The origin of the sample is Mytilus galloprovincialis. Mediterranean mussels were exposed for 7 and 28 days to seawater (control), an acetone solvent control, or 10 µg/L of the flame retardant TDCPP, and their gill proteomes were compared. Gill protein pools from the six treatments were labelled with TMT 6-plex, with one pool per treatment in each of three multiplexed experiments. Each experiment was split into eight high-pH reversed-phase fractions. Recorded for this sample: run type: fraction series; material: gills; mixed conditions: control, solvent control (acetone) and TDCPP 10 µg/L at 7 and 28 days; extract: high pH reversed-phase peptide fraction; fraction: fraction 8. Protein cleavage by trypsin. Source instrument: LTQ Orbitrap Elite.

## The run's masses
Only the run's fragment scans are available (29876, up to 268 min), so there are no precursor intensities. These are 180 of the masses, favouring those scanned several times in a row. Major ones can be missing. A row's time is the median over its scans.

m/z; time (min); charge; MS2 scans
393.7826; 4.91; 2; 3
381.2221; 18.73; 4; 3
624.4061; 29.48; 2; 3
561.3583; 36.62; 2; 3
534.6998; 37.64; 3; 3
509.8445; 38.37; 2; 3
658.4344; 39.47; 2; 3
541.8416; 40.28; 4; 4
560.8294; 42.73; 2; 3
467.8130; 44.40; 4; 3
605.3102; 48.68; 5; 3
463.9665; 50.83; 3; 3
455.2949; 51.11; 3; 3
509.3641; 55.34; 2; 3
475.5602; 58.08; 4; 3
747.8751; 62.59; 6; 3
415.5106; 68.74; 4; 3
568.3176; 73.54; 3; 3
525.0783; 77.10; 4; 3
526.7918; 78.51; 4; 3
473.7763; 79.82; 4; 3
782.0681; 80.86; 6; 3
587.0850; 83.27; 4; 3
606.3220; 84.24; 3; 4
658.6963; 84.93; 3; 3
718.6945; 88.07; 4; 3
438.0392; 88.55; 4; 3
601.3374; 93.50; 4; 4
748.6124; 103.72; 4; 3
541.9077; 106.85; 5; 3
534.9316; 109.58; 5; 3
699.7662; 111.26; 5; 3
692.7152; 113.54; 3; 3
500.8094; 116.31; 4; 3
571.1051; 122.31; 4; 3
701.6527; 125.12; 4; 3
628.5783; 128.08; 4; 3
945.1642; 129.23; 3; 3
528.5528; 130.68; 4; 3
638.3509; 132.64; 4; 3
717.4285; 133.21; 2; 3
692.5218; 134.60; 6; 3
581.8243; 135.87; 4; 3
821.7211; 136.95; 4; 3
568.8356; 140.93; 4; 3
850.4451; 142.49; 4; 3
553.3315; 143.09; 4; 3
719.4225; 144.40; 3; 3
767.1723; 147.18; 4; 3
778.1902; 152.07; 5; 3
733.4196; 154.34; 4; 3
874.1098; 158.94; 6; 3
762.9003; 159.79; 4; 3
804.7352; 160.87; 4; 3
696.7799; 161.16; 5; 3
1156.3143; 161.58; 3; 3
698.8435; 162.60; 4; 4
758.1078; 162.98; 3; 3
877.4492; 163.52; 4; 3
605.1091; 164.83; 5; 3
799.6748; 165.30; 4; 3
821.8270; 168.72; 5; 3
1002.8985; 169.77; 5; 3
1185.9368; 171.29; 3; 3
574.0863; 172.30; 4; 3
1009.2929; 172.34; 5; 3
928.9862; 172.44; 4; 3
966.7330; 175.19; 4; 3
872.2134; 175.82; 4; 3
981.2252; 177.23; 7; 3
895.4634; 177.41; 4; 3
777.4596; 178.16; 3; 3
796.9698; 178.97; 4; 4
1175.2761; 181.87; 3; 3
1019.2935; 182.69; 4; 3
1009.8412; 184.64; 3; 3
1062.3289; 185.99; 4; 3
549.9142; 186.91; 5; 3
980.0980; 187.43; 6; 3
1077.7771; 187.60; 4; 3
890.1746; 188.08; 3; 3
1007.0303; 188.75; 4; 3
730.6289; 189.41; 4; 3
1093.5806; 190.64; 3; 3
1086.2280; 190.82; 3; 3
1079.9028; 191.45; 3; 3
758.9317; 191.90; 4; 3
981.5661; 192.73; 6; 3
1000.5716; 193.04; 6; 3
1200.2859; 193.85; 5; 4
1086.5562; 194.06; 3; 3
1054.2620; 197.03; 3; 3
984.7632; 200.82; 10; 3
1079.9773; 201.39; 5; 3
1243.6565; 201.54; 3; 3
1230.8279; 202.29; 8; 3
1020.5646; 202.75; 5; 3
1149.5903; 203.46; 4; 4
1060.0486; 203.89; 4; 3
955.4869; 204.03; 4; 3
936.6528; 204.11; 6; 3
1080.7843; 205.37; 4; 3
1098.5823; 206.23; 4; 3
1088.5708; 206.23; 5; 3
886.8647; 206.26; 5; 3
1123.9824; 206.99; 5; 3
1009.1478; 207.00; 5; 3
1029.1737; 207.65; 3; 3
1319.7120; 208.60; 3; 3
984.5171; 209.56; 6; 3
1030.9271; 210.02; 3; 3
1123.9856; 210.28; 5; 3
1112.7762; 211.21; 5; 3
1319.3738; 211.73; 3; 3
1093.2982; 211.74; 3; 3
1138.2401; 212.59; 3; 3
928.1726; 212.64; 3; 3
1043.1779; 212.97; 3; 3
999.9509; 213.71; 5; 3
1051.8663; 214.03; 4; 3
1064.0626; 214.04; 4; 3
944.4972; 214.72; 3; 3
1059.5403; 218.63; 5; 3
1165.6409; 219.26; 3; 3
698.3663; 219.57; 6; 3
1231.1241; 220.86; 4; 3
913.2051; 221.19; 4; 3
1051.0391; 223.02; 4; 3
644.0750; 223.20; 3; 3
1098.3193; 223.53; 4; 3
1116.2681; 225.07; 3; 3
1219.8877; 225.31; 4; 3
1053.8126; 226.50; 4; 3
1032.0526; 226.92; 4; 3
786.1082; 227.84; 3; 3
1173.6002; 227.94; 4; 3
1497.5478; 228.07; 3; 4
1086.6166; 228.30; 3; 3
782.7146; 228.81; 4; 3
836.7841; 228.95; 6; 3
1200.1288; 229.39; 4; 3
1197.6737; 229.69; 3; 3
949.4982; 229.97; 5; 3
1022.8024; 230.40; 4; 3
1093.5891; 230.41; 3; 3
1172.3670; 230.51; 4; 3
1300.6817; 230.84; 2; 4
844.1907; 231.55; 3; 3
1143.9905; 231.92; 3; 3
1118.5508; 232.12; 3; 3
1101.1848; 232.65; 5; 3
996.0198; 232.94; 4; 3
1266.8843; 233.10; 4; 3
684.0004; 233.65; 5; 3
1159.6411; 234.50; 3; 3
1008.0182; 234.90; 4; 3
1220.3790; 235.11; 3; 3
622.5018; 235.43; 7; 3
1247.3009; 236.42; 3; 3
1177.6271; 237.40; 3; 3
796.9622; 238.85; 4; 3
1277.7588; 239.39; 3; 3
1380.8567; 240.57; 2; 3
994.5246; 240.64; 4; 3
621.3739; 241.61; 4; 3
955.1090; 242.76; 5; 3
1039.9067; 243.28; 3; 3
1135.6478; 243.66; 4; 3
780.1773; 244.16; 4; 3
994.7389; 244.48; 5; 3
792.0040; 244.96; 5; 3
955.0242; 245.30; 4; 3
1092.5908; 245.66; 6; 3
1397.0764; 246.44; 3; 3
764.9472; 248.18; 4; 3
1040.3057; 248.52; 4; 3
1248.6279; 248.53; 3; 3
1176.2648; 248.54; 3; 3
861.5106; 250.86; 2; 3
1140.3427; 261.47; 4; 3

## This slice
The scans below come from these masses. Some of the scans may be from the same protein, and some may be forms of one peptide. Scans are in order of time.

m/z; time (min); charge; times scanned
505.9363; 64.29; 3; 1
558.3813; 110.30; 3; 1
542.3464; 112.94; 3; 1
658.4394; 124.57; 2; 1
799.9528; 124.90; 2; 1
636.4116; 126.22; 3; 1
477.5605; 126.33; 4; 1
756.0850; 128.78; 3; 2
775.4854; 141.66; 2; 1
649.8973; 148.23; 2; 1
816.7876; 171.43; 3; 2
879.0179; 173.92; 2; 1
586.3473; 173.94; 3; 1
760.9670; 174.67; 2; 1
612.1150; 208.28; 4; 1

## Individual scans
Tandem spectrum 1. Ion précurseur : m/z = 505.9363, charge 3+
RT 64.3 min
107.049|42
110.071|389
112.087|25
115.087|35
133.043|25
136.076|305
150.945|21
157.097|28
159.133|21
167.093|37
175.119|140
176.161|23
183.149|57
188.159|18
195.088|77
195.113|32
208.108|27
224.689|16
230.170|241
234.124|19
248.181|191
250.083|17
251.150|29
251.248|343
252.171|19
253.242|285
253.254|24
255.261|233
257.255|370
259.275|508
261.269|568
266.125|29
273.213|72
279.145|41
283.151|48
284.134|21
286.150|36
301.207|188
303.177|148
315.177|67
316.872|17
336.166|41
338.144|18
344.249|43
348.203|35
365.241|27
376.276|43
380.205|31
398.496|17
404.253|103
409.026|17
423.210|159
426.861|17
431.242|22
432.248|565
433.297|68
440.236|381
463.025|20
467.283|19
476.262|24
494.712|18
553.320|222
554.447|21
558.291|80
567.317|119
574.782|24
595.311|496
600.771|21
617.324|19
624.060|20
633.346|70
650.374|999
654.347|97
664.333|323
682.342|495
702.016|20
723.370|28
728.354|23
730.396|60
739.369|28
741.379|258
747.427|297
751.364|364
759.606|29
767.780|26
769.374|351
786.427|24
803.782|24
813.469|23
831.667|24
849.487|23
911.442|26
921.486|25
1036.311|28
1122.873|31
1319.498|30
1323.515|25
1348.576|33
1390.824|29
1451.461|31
Putative peptide: [TMT6plex]-AMYSSPPIHGAR
Confidence: 99%
Other contenders: none
Source protein: Aspartate aminotransferase (MGAL_10B071831, A0A8B6G9A0)
Assigned peaks:
110.07,immonium H
112.09,immonium R-NH3
136.08,immonium Y
167.09,internal HG-CO
175.12,y1
195.09,internal HG
195.11,internal PP
230.17,whole tag
251.15,internal IH
266.13,internal HGA
273.21,a1
286.15,y3-NH3
301.21,b1
303.18,y3
348.20,internal PIH
404.25,a2
423.21,y4-NH3
432.25,b2
440.24,y4
476.26,internal PIHGA
553.32,y5
567.32,a3
595.31,b3
633.35,y6-NH3
650.37,y6
654.35,a4
664.33,b4-H2O
682.34,b4
730.40,y7-NH3
741.38,a5
747.43,y7
751.36,b5-H2O
769.37,b5
921.49,y9

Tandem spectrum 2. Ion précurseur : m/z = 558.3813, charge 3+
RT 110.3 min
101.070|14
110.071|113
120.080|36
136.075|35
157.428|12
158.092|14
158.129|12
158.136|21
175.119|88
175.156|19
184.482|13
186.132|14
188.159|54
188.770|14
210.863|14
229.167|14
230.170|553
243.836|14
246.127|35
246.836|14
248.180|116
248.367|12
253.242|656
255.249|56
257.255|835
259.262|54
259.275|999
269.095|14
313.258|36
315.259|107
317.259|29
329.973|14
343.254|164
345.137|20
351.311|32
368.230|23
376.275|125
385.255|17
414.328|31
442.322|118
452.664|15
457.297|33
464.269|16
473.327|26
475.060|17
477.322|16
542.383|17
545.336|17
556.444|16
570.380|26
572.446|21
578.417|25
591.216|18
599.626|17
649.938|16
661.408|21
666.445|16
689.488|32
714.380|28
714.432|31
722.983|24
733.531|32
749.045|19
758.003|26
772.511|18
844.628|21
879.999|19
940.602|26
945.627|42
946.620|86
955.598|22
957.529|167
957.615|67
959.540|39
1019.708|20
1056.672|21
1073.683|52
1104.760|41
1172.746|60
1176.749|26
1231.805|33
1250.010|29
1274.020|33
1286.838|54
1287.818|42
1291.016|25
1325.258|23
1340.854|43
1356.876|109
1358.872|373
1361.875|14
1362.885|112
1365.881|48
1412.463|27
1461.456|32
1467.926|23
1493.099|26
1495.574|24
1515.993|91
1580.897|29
Putative peptide: [TMT6plex]-LVQGSLLK[TMT6plex]K[TMT6plex]
Confidence: 90%
Other contenders: none
Source protein: DNA sliding clamp PCNA (MGAL_10B035021, A0A8B6DWP9)
Assigned peaks:
101.07,immonium Q
230.17,whole tag
315.26,a1
343.25,b1
376.28,y1
414.33,a2
442.32,b2
542.38,a3
570.38,b3
714.43,b5
733.53,y2
940.60,b7
1231.81,y7

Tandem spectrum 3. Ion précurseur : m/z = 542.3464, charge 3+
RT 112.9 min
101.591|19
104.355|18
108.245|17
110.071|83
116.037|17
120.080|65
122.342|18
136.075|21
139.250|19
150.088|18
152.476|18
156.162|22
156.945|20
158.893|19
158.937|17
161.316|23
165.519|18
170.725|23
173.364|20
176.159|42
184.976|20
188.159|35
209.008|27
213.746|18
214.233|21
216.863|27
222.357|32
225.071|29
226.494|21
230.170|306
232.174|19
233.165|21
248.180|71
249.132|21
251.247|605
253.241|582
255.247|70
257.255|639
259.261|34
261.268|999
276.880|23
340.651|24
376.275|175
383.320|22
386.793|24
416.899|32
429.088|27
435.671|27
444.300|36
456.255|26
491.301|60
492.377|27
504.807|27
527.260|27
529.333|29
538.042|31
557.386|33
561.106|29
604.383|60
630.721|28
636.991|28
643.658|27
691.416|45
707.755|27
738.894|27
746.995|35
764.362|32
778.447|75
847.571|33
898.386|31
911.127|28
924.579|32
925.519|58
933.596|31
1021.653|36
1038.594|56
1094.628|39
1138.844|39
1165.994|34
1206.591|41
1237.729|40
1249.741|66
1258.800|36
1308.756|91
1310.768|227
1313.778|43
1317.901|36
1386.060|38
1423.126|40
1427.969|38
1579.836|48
Putative peptide: [TMT6plex]-K[TMT6plex]LFSSLDK[TMT6plex]
Confidence: 90%
Other contenders: none
Source protein: 3-hydroxyacyl-CoA dehydrogenase (MGAL_10B063718, A0A8B6DN32)
Assigned peaks:
120.08,immonium F
230.17,whole tag
376.28,y1
491.30,y2
604.38,y3
691.42,y4
778.45,y5
847.57,b3
925.52,y6
1021.65,b5
1038.59,y7
1249.74,b7

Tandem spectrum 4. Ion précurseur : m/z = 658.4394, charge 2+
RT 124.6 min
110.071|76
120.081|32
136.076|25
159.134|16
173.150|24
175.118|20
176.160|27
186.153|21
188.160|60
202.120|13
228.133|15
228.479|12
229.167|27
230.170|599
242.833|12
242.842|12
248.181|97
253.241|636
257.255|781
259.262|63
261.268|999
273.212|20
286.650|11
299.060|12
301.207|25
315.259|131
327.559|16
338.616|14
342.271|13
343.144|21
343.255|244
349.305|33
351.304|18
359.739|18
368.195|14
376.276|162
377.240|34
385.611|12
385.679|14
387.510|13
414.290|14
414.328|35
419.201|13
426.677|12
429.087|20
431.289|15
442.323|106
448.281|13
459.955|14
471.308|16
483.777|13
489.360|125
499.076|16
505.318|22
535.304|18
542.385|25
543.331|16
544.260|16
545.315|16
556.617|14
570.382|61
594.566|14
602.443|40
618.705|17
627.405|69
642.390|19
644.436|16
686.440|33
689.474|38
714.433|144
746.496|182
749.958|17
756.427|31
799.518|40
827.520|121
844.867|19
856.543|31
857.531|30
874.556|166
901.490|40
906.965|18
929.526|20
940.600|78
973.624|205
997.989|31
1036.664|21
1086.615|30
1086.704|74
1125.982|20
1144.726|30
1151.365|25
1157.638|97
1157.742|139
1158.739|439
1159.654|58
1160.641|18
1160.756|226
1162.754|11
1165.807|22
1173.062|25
Compared with scan 2, the neutral mass is about 357.26 Da lighter. Shared peaks include that scan's b1, b2, b3, b5, b7 and y1. Shifted by that mass: that scan's y7 to 874.56 (y6 here).
Putative peptide: [TMT6plex]-LVQGSLLK[TMT6plex]
Confidence: 99%
Other contenders: none
Source protein: DNA sliding clamp PCNA (MGAL_10B035021, A0A8B6DWP9)
Assigned peaks:
230.17,whole tag
315.26,a1
343.26,b1
376.28,y1
414.33,a2
442.32,b2
489.36,y2
542.39,a3
570.38,b3
602.44,y3
627.41,b4
686.44,a5
689.47,y4
714.43,b5
746.50,y5
827.52,b6
856.54,y6-H2O
857.53,y6-NH3
874.56,y6
940.60,b7
973.62,y7

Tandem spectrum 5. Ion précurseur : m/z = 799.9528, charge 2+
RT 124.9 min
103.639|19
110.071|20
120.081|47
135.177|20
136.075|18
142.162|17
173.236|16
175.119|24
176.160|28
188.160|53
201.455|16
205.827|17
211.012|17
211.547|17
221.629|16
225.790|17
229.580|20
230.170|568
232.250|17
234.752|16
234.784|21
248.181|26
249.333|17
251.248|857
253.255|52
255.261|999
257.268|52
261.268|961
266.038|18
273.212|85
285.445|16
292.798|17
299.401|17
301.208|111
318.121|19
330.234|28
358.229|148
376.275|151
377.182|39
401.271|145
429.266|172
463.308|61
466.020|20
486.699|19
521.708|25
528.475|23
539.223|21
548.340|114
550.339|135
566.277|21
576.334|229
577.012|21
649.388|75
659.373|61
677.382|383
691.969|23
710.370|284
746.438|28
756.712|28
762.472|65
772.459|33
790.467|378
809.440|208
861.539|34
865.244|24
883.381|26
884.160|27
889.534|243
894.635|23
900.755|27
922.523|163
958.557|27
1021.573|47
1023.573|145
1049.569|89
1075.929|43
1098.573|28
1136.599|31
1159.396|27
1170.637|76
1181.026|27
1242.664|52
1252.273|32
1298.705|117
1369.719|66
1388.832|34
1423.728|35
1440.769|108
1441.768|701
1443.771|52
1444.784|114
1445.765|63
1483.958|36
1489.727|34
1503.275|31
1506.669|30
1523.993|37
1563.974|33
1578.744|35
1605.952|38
Putative peptide: [TMT6plex]-AGAFTLVC[Carbamidomethyl]SSK[TMT6plex]
Confidence: 99%
Other contenders: none
Source protein: Aspartate aminotransferase (MGAL_10B071831, A0A8B6G9A0)
Assigned peaks:
120.08,immonium F
230.17,whole tag
273.21,a1
301.21,b1
330.23,a2
358.23,b2
376.28,y1
377.18,internal GAFT
401.27,a3
429.27,b3
463.31,y2
548.34,a4
550.34,y3
576.33,b4
649.39,a5
659.37,b5-H2O
677.38,b5
710.37,y4
762.47,a6
772.46,b6-H2O
790.47,b6
809.44,y5
861.54,a7
889.53,b7
922.52,y6
1021.57,a8
1023.57,y7
1049.57,b8
1136.60,b9
1170.64,y8
1298.71,y10

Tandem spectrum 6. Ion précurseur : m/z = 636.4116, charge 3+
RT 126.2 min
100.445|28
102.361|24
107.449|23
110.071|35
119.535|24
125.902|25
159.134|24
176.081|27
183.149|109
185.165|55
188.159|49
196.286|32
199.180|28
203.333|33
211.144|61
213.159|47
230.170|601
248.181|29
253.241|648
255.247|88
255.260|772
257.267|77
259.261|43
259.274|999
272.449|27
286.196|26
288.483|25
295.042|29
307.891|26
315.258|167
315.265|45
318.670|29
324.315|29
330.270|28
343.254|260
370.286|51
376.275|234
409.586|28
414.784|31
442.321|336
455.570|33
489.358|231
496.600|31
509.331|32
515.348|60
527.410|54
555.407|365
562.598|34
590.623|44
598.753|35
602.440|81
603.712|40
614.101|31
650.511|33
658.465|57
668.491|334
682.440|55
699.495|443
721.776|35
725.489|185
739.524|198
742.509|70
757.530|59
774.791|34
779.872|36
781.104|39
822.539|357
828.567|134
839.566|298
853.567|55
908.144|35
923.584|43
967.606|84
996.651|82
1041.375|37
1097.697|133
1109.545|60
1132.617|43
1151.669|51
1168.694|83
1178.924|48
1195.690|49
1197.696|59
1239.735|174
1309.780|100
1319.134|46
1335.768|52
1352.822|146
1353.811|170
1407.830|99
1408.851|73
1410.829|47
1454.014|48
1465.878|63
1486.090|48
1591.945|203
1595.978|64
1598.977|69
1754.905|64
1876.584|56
Putative peptide: [TMT6plex]-LVIIANNTPPLRK[TMT6plex]
Confidence: 98%
Other contenders: none
Source protein: Large ribosomal subunit protein eL30 (MGAL_10B079550, A0A8B6BUM1)
Assigned peaks:
230.17,whole tag
315.26,a1
343.25,b1
376.28,y1
442.32,b2
515.35,y2-NH3
527.41,a3
555.41,b3
668.49,b4
725.49,y4-NH3
739.52,b5
742.51,y4
822.54,y5-NH3
839.57,y5
853.57,b6
923.58,y6-NH3
967.61,b7
1151.67,y8-NH3
1168.69,y8
1239.74,y9
1352.82,y10
Looks chimeric with: [TMT6plex]-K[TMT6plex]AVAPATIPILK[TMT6plex] (3+, m/z 637.10): y2 489.36, y3 602.44, b2 658.47, y4 699.50, b3 757.53, b4 828.57, b6 996.65, b7 1097.70

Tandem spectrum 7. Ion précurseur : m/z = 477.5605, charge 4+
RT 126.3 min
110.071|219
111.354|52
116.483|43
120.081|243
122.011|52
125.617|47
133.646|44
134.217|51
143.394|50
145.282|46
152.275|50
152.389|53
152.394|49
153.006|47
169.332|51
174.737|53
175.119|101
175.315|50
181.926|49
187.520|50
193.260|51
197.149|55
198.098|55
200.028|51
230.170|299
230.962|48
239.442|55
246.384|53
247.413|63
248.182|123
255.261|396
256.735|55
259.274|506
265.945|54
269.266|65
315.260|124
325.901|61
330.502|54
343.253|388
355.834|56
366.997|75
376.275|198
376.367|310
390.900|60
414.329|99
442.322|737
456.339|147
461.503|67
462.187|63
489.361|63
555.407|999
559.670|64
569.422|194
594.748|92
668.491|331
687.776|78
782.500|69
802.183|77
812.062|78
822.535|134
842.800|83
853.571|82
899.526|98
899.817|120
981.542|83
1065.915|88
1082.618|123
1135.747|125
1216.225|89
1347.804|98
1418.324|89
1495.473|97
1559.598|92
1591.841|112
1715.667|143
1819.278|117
Same neutral mass as scan 6, in a different charge state and at about the same time. Recurring here: that scan's b1, b2, b3, b4, b6 and y1.
Putative peptide: [TMT6plex]-LVIIANNTPPLRK[TMT6plex]
Confidence: 98%
Other contenders: none
Source protein: Large ribosomal subunit protein eL30 (MGAL_10B079550, A0A8B6BUM1)
Assigned peaks:
230.17,whole tag
315.26,a1
343.25,b1
376.28,y1
414.33,a2
442.32,b2
555.41,b3
668.49,b4
822.54,y5-NH3
853.57,b6

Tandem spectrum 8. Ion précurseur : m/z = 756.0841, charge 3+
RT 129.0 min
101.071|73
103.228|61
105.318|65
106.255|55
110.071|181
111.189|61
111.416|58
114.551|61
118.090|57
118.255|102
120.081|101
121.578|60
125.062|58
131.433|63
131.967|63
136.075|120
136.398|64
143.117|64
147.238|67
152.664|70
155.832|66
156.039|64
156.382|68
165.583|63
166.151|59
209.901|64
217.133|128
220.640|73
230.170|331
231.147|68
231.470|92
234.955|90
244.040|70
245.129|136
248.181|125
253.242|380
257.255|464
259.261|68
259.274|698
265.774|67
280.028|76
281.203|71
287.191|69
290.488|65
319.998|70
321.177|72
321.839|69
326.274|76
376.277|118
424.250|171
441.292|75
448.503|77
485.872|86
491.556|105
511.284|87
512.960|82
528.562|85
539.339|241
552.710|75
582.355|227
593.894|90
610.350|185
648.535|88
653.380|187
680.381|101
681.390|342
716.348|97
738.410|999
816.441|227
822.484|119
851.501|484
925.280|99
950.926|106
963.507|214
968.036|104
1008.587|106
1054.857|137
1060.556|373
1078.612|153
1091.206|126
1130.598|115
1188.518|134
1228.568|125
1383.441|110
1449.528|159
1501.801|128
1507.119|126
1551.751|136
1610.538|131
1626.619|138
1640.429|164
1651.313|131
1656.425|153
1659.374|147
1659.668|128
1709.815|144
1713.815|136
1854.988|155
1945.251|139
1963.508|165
Putative peptide: [TMT6plex]-GHSVAGIINQPFYNYK[TMT6plex]
Confidence: 99%
Other contenders: none
Source protein: 3'(2'),5'-bisphosphate nucleotidase 1 (MGAL_10B044150, A0A8B6HIA5)
Assigned peaks:
101.07,immonium Q
110.07,immonium H
120.08,immonium F
136.08,immonium Y
230.17,whole tag
287.19,b1
376.28,y1
424.25,b2
511.28,b3
539.34,y2
582.36,a4
610.35,b4
653.38,y3
681.39,b5
738.41,b6
816.44,y4
851.50,b7
963.51,y5
1060.56,y6
1078.61,b9

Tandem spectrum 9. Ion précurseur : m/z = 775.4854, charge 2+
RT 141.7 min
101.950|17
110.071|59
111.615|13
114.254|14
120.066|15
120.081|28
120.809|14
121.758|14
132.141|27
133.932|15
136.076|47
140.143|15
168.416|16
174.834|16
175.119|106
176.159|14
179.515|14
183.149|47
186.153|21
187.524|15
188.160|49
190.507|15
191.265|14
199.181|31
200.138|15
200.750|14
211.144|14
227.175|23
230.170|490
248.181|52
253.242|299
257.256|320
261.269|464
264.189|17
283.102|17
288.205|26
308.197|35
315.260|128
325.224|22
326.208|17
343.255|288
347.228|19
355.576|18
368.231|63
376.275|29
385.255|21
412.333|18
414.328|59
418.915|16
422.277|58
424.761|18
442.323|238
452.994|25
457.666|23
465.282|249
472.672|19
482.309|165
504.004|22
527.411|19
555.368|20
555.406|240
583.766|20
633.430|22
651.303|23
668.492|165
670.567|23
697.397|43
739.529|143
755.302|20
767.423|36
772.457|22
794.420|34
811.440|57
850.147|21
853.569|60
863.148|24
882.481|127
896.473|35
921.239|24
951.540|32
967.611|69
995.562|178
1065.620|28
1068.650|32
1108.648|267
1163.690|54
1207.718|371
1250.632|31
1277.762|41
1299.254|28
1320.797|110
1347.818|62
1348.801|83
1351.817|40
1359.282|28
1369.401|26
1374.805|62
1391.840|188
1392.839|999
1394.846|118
Relative to scan 7, this peptide measures about 357.26 Da lighter. The peaks in common include scan 7's b1, b2, b3, b4 and b6.
Putative peptide: [TMT6plex]-LVIIANNTPPLR
Confidence: 99%
Other contenders: none
Source protein: Large ribosomal subunit protein eL30 (MGAL_10B079550, A0A8B6BUM1)
Assigned peaks:
175.12,y1
230.17,whole tag
288.21,y2
308.20,internal PPL
315.26,a1
343.26,b1
368.23,y3-NH3
385.26,y3
414.33,a2
442.32,b2
465.28,y4-NH3
482.31,y4
527.41,a3
555.41,b3
668.49,b4
697.40,y6
739.53,b5
794.42,y7-NH3
811.44,y7
853.57,b6
882.48,y8
967.61,b7
995.56,y9
1068.65,b8
1108.65,y10
1207.72,y11

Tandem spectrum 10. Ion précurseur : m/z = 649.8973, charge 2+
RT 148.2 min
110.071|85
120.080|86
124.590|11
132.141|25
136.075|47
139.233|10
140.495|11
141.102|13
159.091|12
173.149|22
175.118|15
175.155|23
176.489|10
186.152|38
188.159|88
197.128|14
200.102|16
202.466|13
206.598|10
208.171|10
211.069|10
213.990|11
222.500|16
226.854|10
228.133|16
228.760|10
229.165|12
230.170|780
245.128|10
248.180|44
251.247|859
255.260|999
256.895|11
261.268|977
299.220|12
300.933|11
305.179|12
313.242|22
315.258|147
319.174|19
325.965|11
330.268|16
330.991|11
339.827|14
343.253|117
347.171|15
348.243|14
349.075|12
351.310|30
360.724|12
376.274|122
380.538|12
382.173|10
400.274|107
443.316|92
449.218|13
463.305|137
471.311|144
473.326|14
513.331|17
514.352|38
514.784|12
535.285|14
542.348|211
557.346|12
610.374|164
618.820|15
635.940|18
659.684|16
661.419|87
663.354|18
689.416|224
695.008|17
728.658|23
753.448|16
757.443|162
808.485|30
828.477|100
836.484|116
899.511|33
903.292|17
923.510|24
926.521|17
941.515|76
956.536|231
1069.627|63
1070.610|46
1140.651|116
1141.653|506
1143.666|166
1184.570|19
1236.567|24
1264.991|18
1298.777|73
Putative peptide: [TMT6plex]-LGAAFFSK[TMT6plex]
Confidence: 99%
Other contenders: none
Source protein: Aspartate aminotransferase (MGAL_10B071831, A0A8B6G9A0)
Assigned peaks:
120.08,immonium F
200.10,internal GAA
230.17,whole tag
315.26,a1
343.25,b1
347.17,internal GAAF
376.27,y1
382.17,internal FFS
400.27,b2
443.32,a3
463.31,y2
471.31,b3
514.35,a4
542.35,b4
610.37,y3
661.42,a5
689.42,b5
757.44,y4
808.49,a6
828.48,y5
836.48,b6
899.51,y6
923.51,b7
956.54,y7
1298.78,precursor

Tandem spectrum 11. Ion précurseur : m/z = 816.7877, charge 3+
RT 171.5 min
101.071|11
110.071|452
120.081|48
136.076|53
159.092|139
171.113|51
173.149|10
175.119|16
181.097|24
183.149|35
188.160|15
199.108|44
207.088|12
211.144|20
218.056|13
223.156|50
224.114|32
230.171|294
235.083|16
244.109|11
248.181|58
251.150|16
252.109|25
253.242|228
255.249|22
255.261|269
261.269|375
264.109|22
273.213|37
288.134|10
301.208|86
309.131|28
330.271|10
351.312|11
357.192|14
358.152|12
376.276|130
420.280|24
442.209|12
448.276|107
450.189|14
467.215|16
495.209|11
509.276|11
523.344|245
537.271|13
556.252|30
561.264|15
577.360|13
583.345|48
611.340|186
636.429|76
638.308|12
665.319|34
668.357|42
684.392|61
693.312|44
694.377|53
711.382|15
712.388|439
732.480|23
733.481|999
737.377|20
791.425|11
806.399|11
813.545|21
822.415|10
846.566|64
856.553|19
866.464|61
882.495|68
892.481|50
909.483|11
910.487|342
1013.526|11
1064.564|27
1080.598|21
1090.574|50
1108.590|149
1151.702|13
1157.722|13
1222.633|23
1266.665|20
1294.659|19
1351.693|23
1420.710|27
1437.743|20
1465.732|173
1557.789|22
Putative peptide: [TMT6plex]-AFYTPTPTWGNHIPIFK[TMT6plex]
Confidence: 99%
Other contenders: none
Source protein: Aspartate aminotransferase (MGAL_10B071831, A0A8B6G9A0)
Assigned peaks:
110.07,immonium H
120.08,immonium F
136.08,immonium Y
159.09,immonium W
171.11,internal TP-CO
181.10,internal TP-H2O
183.15,internal IP-CO
199.11,internal TP
211.14,internal IP
223.16,internal HI-CO
224.11,internal NH-CO
230.17,whole tag
244.11,internal WG
251.15,internal HI
252.11,internal NH
273.21,a1
288.13,internal TW
301.21,b1
309.13,internal GNH
358.15,internal WGN
376.28,y1
420.28,a2
442.21,internal PTWG
448.28,b2
495.21,internal WGNH
523.34,y2
556.25,internal PTWGN
583.35,a3
611.34,b3
636.43,y3
684.39,a4
693.31,internal PTWGNH
694.38,b4-H2O
712.39,b4
733.48,y4
791.43,b5-H2O
846.57,y5
882.50,a6
892.48,b6-H2O
910.49,b6
1080.60,a8
1090.57,b8-H2O
1108.59,b8
1266.67,a9
1294.66,b9
1351.69,b10
1437.74,a11
1465.73,b11

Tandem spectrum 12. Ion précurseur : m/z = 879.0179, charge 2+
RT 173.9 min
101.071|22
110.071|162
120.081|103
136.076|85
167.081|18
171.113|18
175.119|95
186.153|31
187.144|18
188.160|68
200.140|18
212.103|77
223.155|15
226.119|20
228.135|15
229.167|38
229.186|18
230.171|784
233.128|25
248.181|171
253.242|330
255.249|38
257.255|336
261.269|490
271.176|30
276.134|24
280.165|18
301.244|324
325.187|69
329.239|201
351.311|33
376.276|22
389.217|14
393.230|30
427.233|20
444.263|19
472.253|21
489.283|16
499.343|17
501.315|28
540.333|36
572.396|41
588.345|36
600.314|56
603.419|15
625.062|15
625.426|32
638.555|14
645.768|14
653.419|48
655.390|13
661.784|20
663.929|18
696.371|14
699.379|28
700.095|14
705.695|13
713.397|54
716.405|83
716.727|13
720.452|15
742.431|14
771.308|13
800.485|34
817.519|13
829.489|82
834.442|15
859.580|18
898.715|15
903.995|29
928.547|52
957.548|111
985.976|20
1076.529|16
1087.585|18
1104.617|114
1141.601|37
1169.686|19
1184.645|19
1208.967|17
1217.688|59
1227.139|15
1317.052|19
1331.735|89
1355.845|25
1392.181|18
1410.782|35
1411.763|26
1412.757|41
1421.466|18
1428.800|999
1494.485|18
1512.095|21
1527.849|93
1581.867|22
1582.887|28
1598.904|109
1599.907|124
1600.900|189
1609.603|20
Putative peptide: [TMT6plex]-VPNLFQIQSGGVLR
Confidence: 99%
Other contenders: none
Source protein: Protocadherin Fat 4 (MGAL_10B063064, A0A8B6DLH2)
Assigned peaks:
101.07,immonium Q
120.08,immonium F
175.12,y1
230.17,whole tag
271.18,y2-NH3
301.24,a1
325.19,internal PNL
329.24,b1
389.22,internal LFQ
472.25,internal PNLF
501.32,y5
540.33,b3
588.35,y6
600.31,internal PNLFQ
625.43,a4
653.42,b4
699.38,y7-NH3
713.40,internal PNLFQI
716.41,y7
800.49,b5
829.49,y8
928.55,b6
957.55,y9
1087.59,y10-NH3
1104.62,y10
1169.69,b8
1217.69,y11
1331.74,y12
1410.78,y13-H2O
1411.76,y13-NH3
1412.76,y13-NH3 isotope
1428.80,y13

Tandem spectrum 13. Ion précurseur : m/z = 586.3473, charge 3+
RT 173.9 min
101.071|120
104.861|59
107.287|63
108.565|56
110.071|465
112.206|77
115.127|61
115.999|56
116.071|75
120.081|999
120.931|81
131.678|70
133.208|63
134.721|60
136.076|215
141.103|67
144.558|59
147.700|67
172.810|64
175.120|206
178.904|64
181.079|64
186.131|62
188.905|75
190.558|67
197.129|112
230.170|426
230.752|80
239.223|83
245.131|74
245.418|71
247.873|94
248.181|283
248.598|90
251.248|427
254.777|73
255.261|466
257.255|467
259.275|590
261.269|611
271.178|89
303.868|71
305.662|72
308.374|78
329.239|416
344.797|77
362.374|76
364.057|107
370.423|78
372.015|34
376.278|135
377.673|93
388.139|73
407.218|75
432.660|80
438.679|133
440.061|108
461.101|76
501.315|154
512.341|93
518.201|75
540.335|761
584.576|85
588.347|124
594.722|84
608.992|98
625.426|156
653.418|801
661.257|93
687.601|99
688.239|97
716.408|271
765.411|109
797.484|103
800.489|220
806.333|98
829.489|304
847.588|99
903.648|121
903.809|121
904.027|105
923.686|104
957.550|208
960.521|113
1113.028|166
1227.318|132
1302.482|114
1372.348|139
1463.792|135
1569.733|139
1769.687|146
The same neutral mass as scan 12, in a different charge state and at about the same time. Recurring here: scan 12's b4, b5, y1, y5, y6, y7, y8 and y9.
Putative peptide: [TMT6plex]-VPNLFQIQSGGVLR
Confidence: 99%
Other contenders: none
Source protein: Protocadherin Fat 4 (MGAL_10B063064, A0A8B6DLH2)
Assigned peaks:
101.07,immonium Q
120.08,immonium F
175.12,y1
230.17,whole tag
271.18,y2-NH3
329.24,b1
501.32,y5
512.34,a3
540.34,b3
588.35,y6
625.43,a4
653.42,b4
716.41,y7
800.49,b5
829.49,y8
957.55,y9

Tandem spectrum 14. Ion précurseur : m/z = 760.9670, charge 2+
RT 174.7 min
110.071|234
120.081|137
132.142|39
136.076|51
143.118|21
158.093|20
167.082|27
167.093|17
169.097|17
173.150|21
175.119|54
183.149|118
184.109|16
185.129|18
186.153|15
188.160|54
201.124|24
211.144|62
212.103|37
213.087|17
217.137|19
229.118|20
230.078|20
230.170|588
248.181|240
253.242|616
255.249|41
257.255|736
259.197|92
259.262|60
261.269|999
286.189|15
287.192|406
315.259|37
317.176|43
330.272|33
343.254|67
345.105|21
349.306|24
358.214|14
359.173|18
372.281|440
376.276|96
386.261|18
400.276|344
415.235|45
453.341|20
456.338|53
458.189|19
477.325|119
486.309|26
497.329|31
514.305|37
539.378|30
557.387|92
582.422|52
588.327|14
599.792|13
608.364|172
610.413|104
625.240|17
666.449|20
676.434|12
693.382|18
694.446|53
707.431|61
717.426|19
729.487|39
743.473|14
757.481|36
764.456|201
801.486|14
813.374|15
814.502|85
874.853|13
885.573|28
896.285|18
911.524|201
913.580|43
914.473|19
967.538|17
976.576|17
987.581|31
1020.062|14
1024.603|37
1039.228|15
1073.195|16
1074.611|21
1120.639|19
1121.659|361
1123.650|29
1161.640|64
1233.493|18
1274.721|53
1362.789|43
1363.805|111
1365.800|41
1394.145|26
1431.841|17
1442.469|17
Putative peptide: [TMT6plex]-GIPIFGVMTK[TMT6plex]
Confidence: 99%
Other contenders: none
Source protein: Uncharacterized protein (MGAL_10B006005, A0A8B6CRP4)
Assigned peaks:
120.08,immonium F
230.17,whole tag
259.20,a1
287.19,b1
358.21,internal PIF
372.28,a2
376.28,y1
400.28,b2
415.24,internal PIFG
477.33,y2
497.33,b3
514.31,internal PIFGV
582.42,a4
608.36,y3
610.41,b4
707.43,y4
729.49,a5
757.48,b5
764.46,y5
814.50,b6
885.57,a7
911.52,y6
913.58,b7
1024.60,y7
1121.66,y8

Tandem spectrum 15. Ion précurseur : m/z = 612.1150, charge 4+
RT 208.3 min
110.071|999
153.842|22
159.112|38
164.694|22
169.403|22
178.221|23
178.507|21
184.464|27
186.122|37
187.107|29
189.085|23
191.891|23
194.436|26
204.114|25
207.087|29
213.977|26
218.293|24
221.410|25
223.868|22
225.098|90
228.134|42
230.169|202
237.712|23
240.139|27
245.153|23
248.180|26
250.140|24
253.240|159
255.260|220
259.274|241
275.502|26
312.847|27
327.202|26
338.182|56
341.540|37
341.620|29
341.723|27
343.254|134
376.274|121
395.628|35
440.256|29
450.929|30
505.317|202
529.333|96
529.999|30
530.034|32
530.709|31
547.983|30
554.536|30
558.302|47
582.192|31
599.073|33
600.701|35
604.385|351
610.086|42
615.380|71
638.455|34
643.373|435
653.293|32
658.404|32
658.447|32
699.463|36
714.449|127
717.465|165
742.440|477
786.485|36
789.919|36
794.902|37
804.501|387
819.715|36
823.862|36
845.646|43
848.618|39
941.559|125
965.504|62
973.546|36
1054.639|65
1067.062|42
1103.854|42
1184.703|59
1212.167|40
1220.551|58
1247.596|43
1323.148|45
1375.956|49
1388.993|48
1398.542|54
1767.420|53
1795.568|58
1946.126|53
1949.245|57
Putative peptide: [TMT6plex]-IWNVHSVLNVLHSLVEK[TMT6plex]
Confidence: 99%
Other contenders: none
Source protein: Eukaryotic translation initiation factor 3 subunit L (MGAL_10B042192, A0A8B6FQN1)
Assigned peaks:
110.07,immonium H
159.11,internal SV-CO
187.11,internal SV
207.09,internal HS-H2O
225.10,internal HS
228.13,internal LN
230.17,whole tag
327.20,internal VLN
338.18,internal LHS
343.25,b1
376.27,y1
440.26,b5++
505.32,y2
529.33,b2
547.98,b12+++
604.39,y3
615.38,a3
643.37,b3
699.46,y4-H2O
714.45,a4
717.47,y4
742.44,b4
786.49,y5-H2O
804.50,y5
941.56,y6
1054.64,y7

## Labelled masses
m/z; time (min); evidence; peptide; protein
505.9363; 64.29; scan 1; [TMT6plex]-AMYSSPPIHGAR; Aspartate aminotransferase (A0A8B6G9A0)
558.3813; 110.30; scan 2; [TMT6plex]-LVQGSLLK[TMT6plex]K[TMT6plex]; DNA sliding clamp PCNA (A0A8B6DWP9)
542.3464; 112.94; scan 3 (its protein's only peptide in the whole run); [TMT6plex]-K[TMT6plex]LFSSLDK[TMT6plex]; 3-hydroxyacyl-CoA dehydrogenase (A0A8B6DN32) (rests on one peptide)
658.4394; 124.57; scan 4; [TMT6plex]-LVQGSLLK[TMT6plex]; DNA sliding clamp PCNA (A0A8B6DWP9)
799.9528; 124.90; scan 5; [TMT6plex]-AGAFTLVC[Carbamidomethyl]SSK[TMT6plex]; Aspartate aminotransferase (A0A8B6G9A0)
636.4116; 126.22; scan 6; [TMT6plex]-LVIIANNTPPLRK[TMT6plex]; Large ribosomal subunit protein eL30 (A0A8B6BUM1)
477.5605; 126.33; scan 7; [TMT6plex]-LVIIANNTPPLRK[TMT6plex]; Large ribosomal subunit protein eL30 (A0A8B6BUM1)
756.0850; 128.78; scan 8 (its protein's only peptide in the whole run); [TMT6plex]-GHSVAGIINQPFYNYK[TMT6plex]; 3'(2'),5'-bisphosphate nucleotidase 1 (A0A8B6HIA5) (rests on one peptide)
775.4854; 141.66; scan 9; [TMT6plex]-LVIIANNTPPLR; Large ribosomal subunit protein eL30 (A0A8B6BUM1)
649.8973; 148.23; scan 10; [TMT6plex]-LGAAFFSK[TMT6plex]; Aspartate aminotransferase (A0A8B6G9A0)
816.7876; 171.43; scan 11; [TMT6plex]-AFYTPTPTWGNHIPIFK[TMT6plex]; Aspartate aminotransferase (A0A8B6G9A0)
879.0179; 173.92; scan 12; [TMT6plex]-VPNLFQIQSGGVLR; Protocadherin Fat 4 (A0A8B6DLH2)
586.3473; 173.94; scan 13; [TMT6plex]-VPNLFQIQSGGVLR; Protocadherin Fat 4 (A0A8B6DLH2)
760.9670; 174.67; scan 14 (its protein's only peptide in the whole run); [TMT6plex]-GIPIFGVMTK[TMT6plex]; Uncharacterized protein (A0A8B6CRP4) (rests on one peptide)
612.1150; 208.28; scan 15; [TMT6plex]-IWNVHSVLNVLHSLVEK[TMT6plex]; Eukaryotic translation initiation factor 3 subunit L (A0A8B6FQN1)

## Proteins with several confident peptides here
- Scans 1, 5, 10 and 11: 4 peptides of Aspartate aminotransferase (MGAL_10B071831, A0A8B6G9A0). These scans cover residues 138-145, 152-168, 286-296 and 312-323 of its 428 residues.
- Scans 2 and 4: 2 peptides of DNA sliding clamp PCNA (MGAL_10B035021, A0A8B6DWP9). These scans cover residues 6-14 of its 240 residues.
- Scans 6, 7 and 9: 2 peptides of Large ribosomal subunit protein eL30 (MGAL_10B079550, A0A8B6BUM1). These scans cover residues 45-57 of its 114 residues.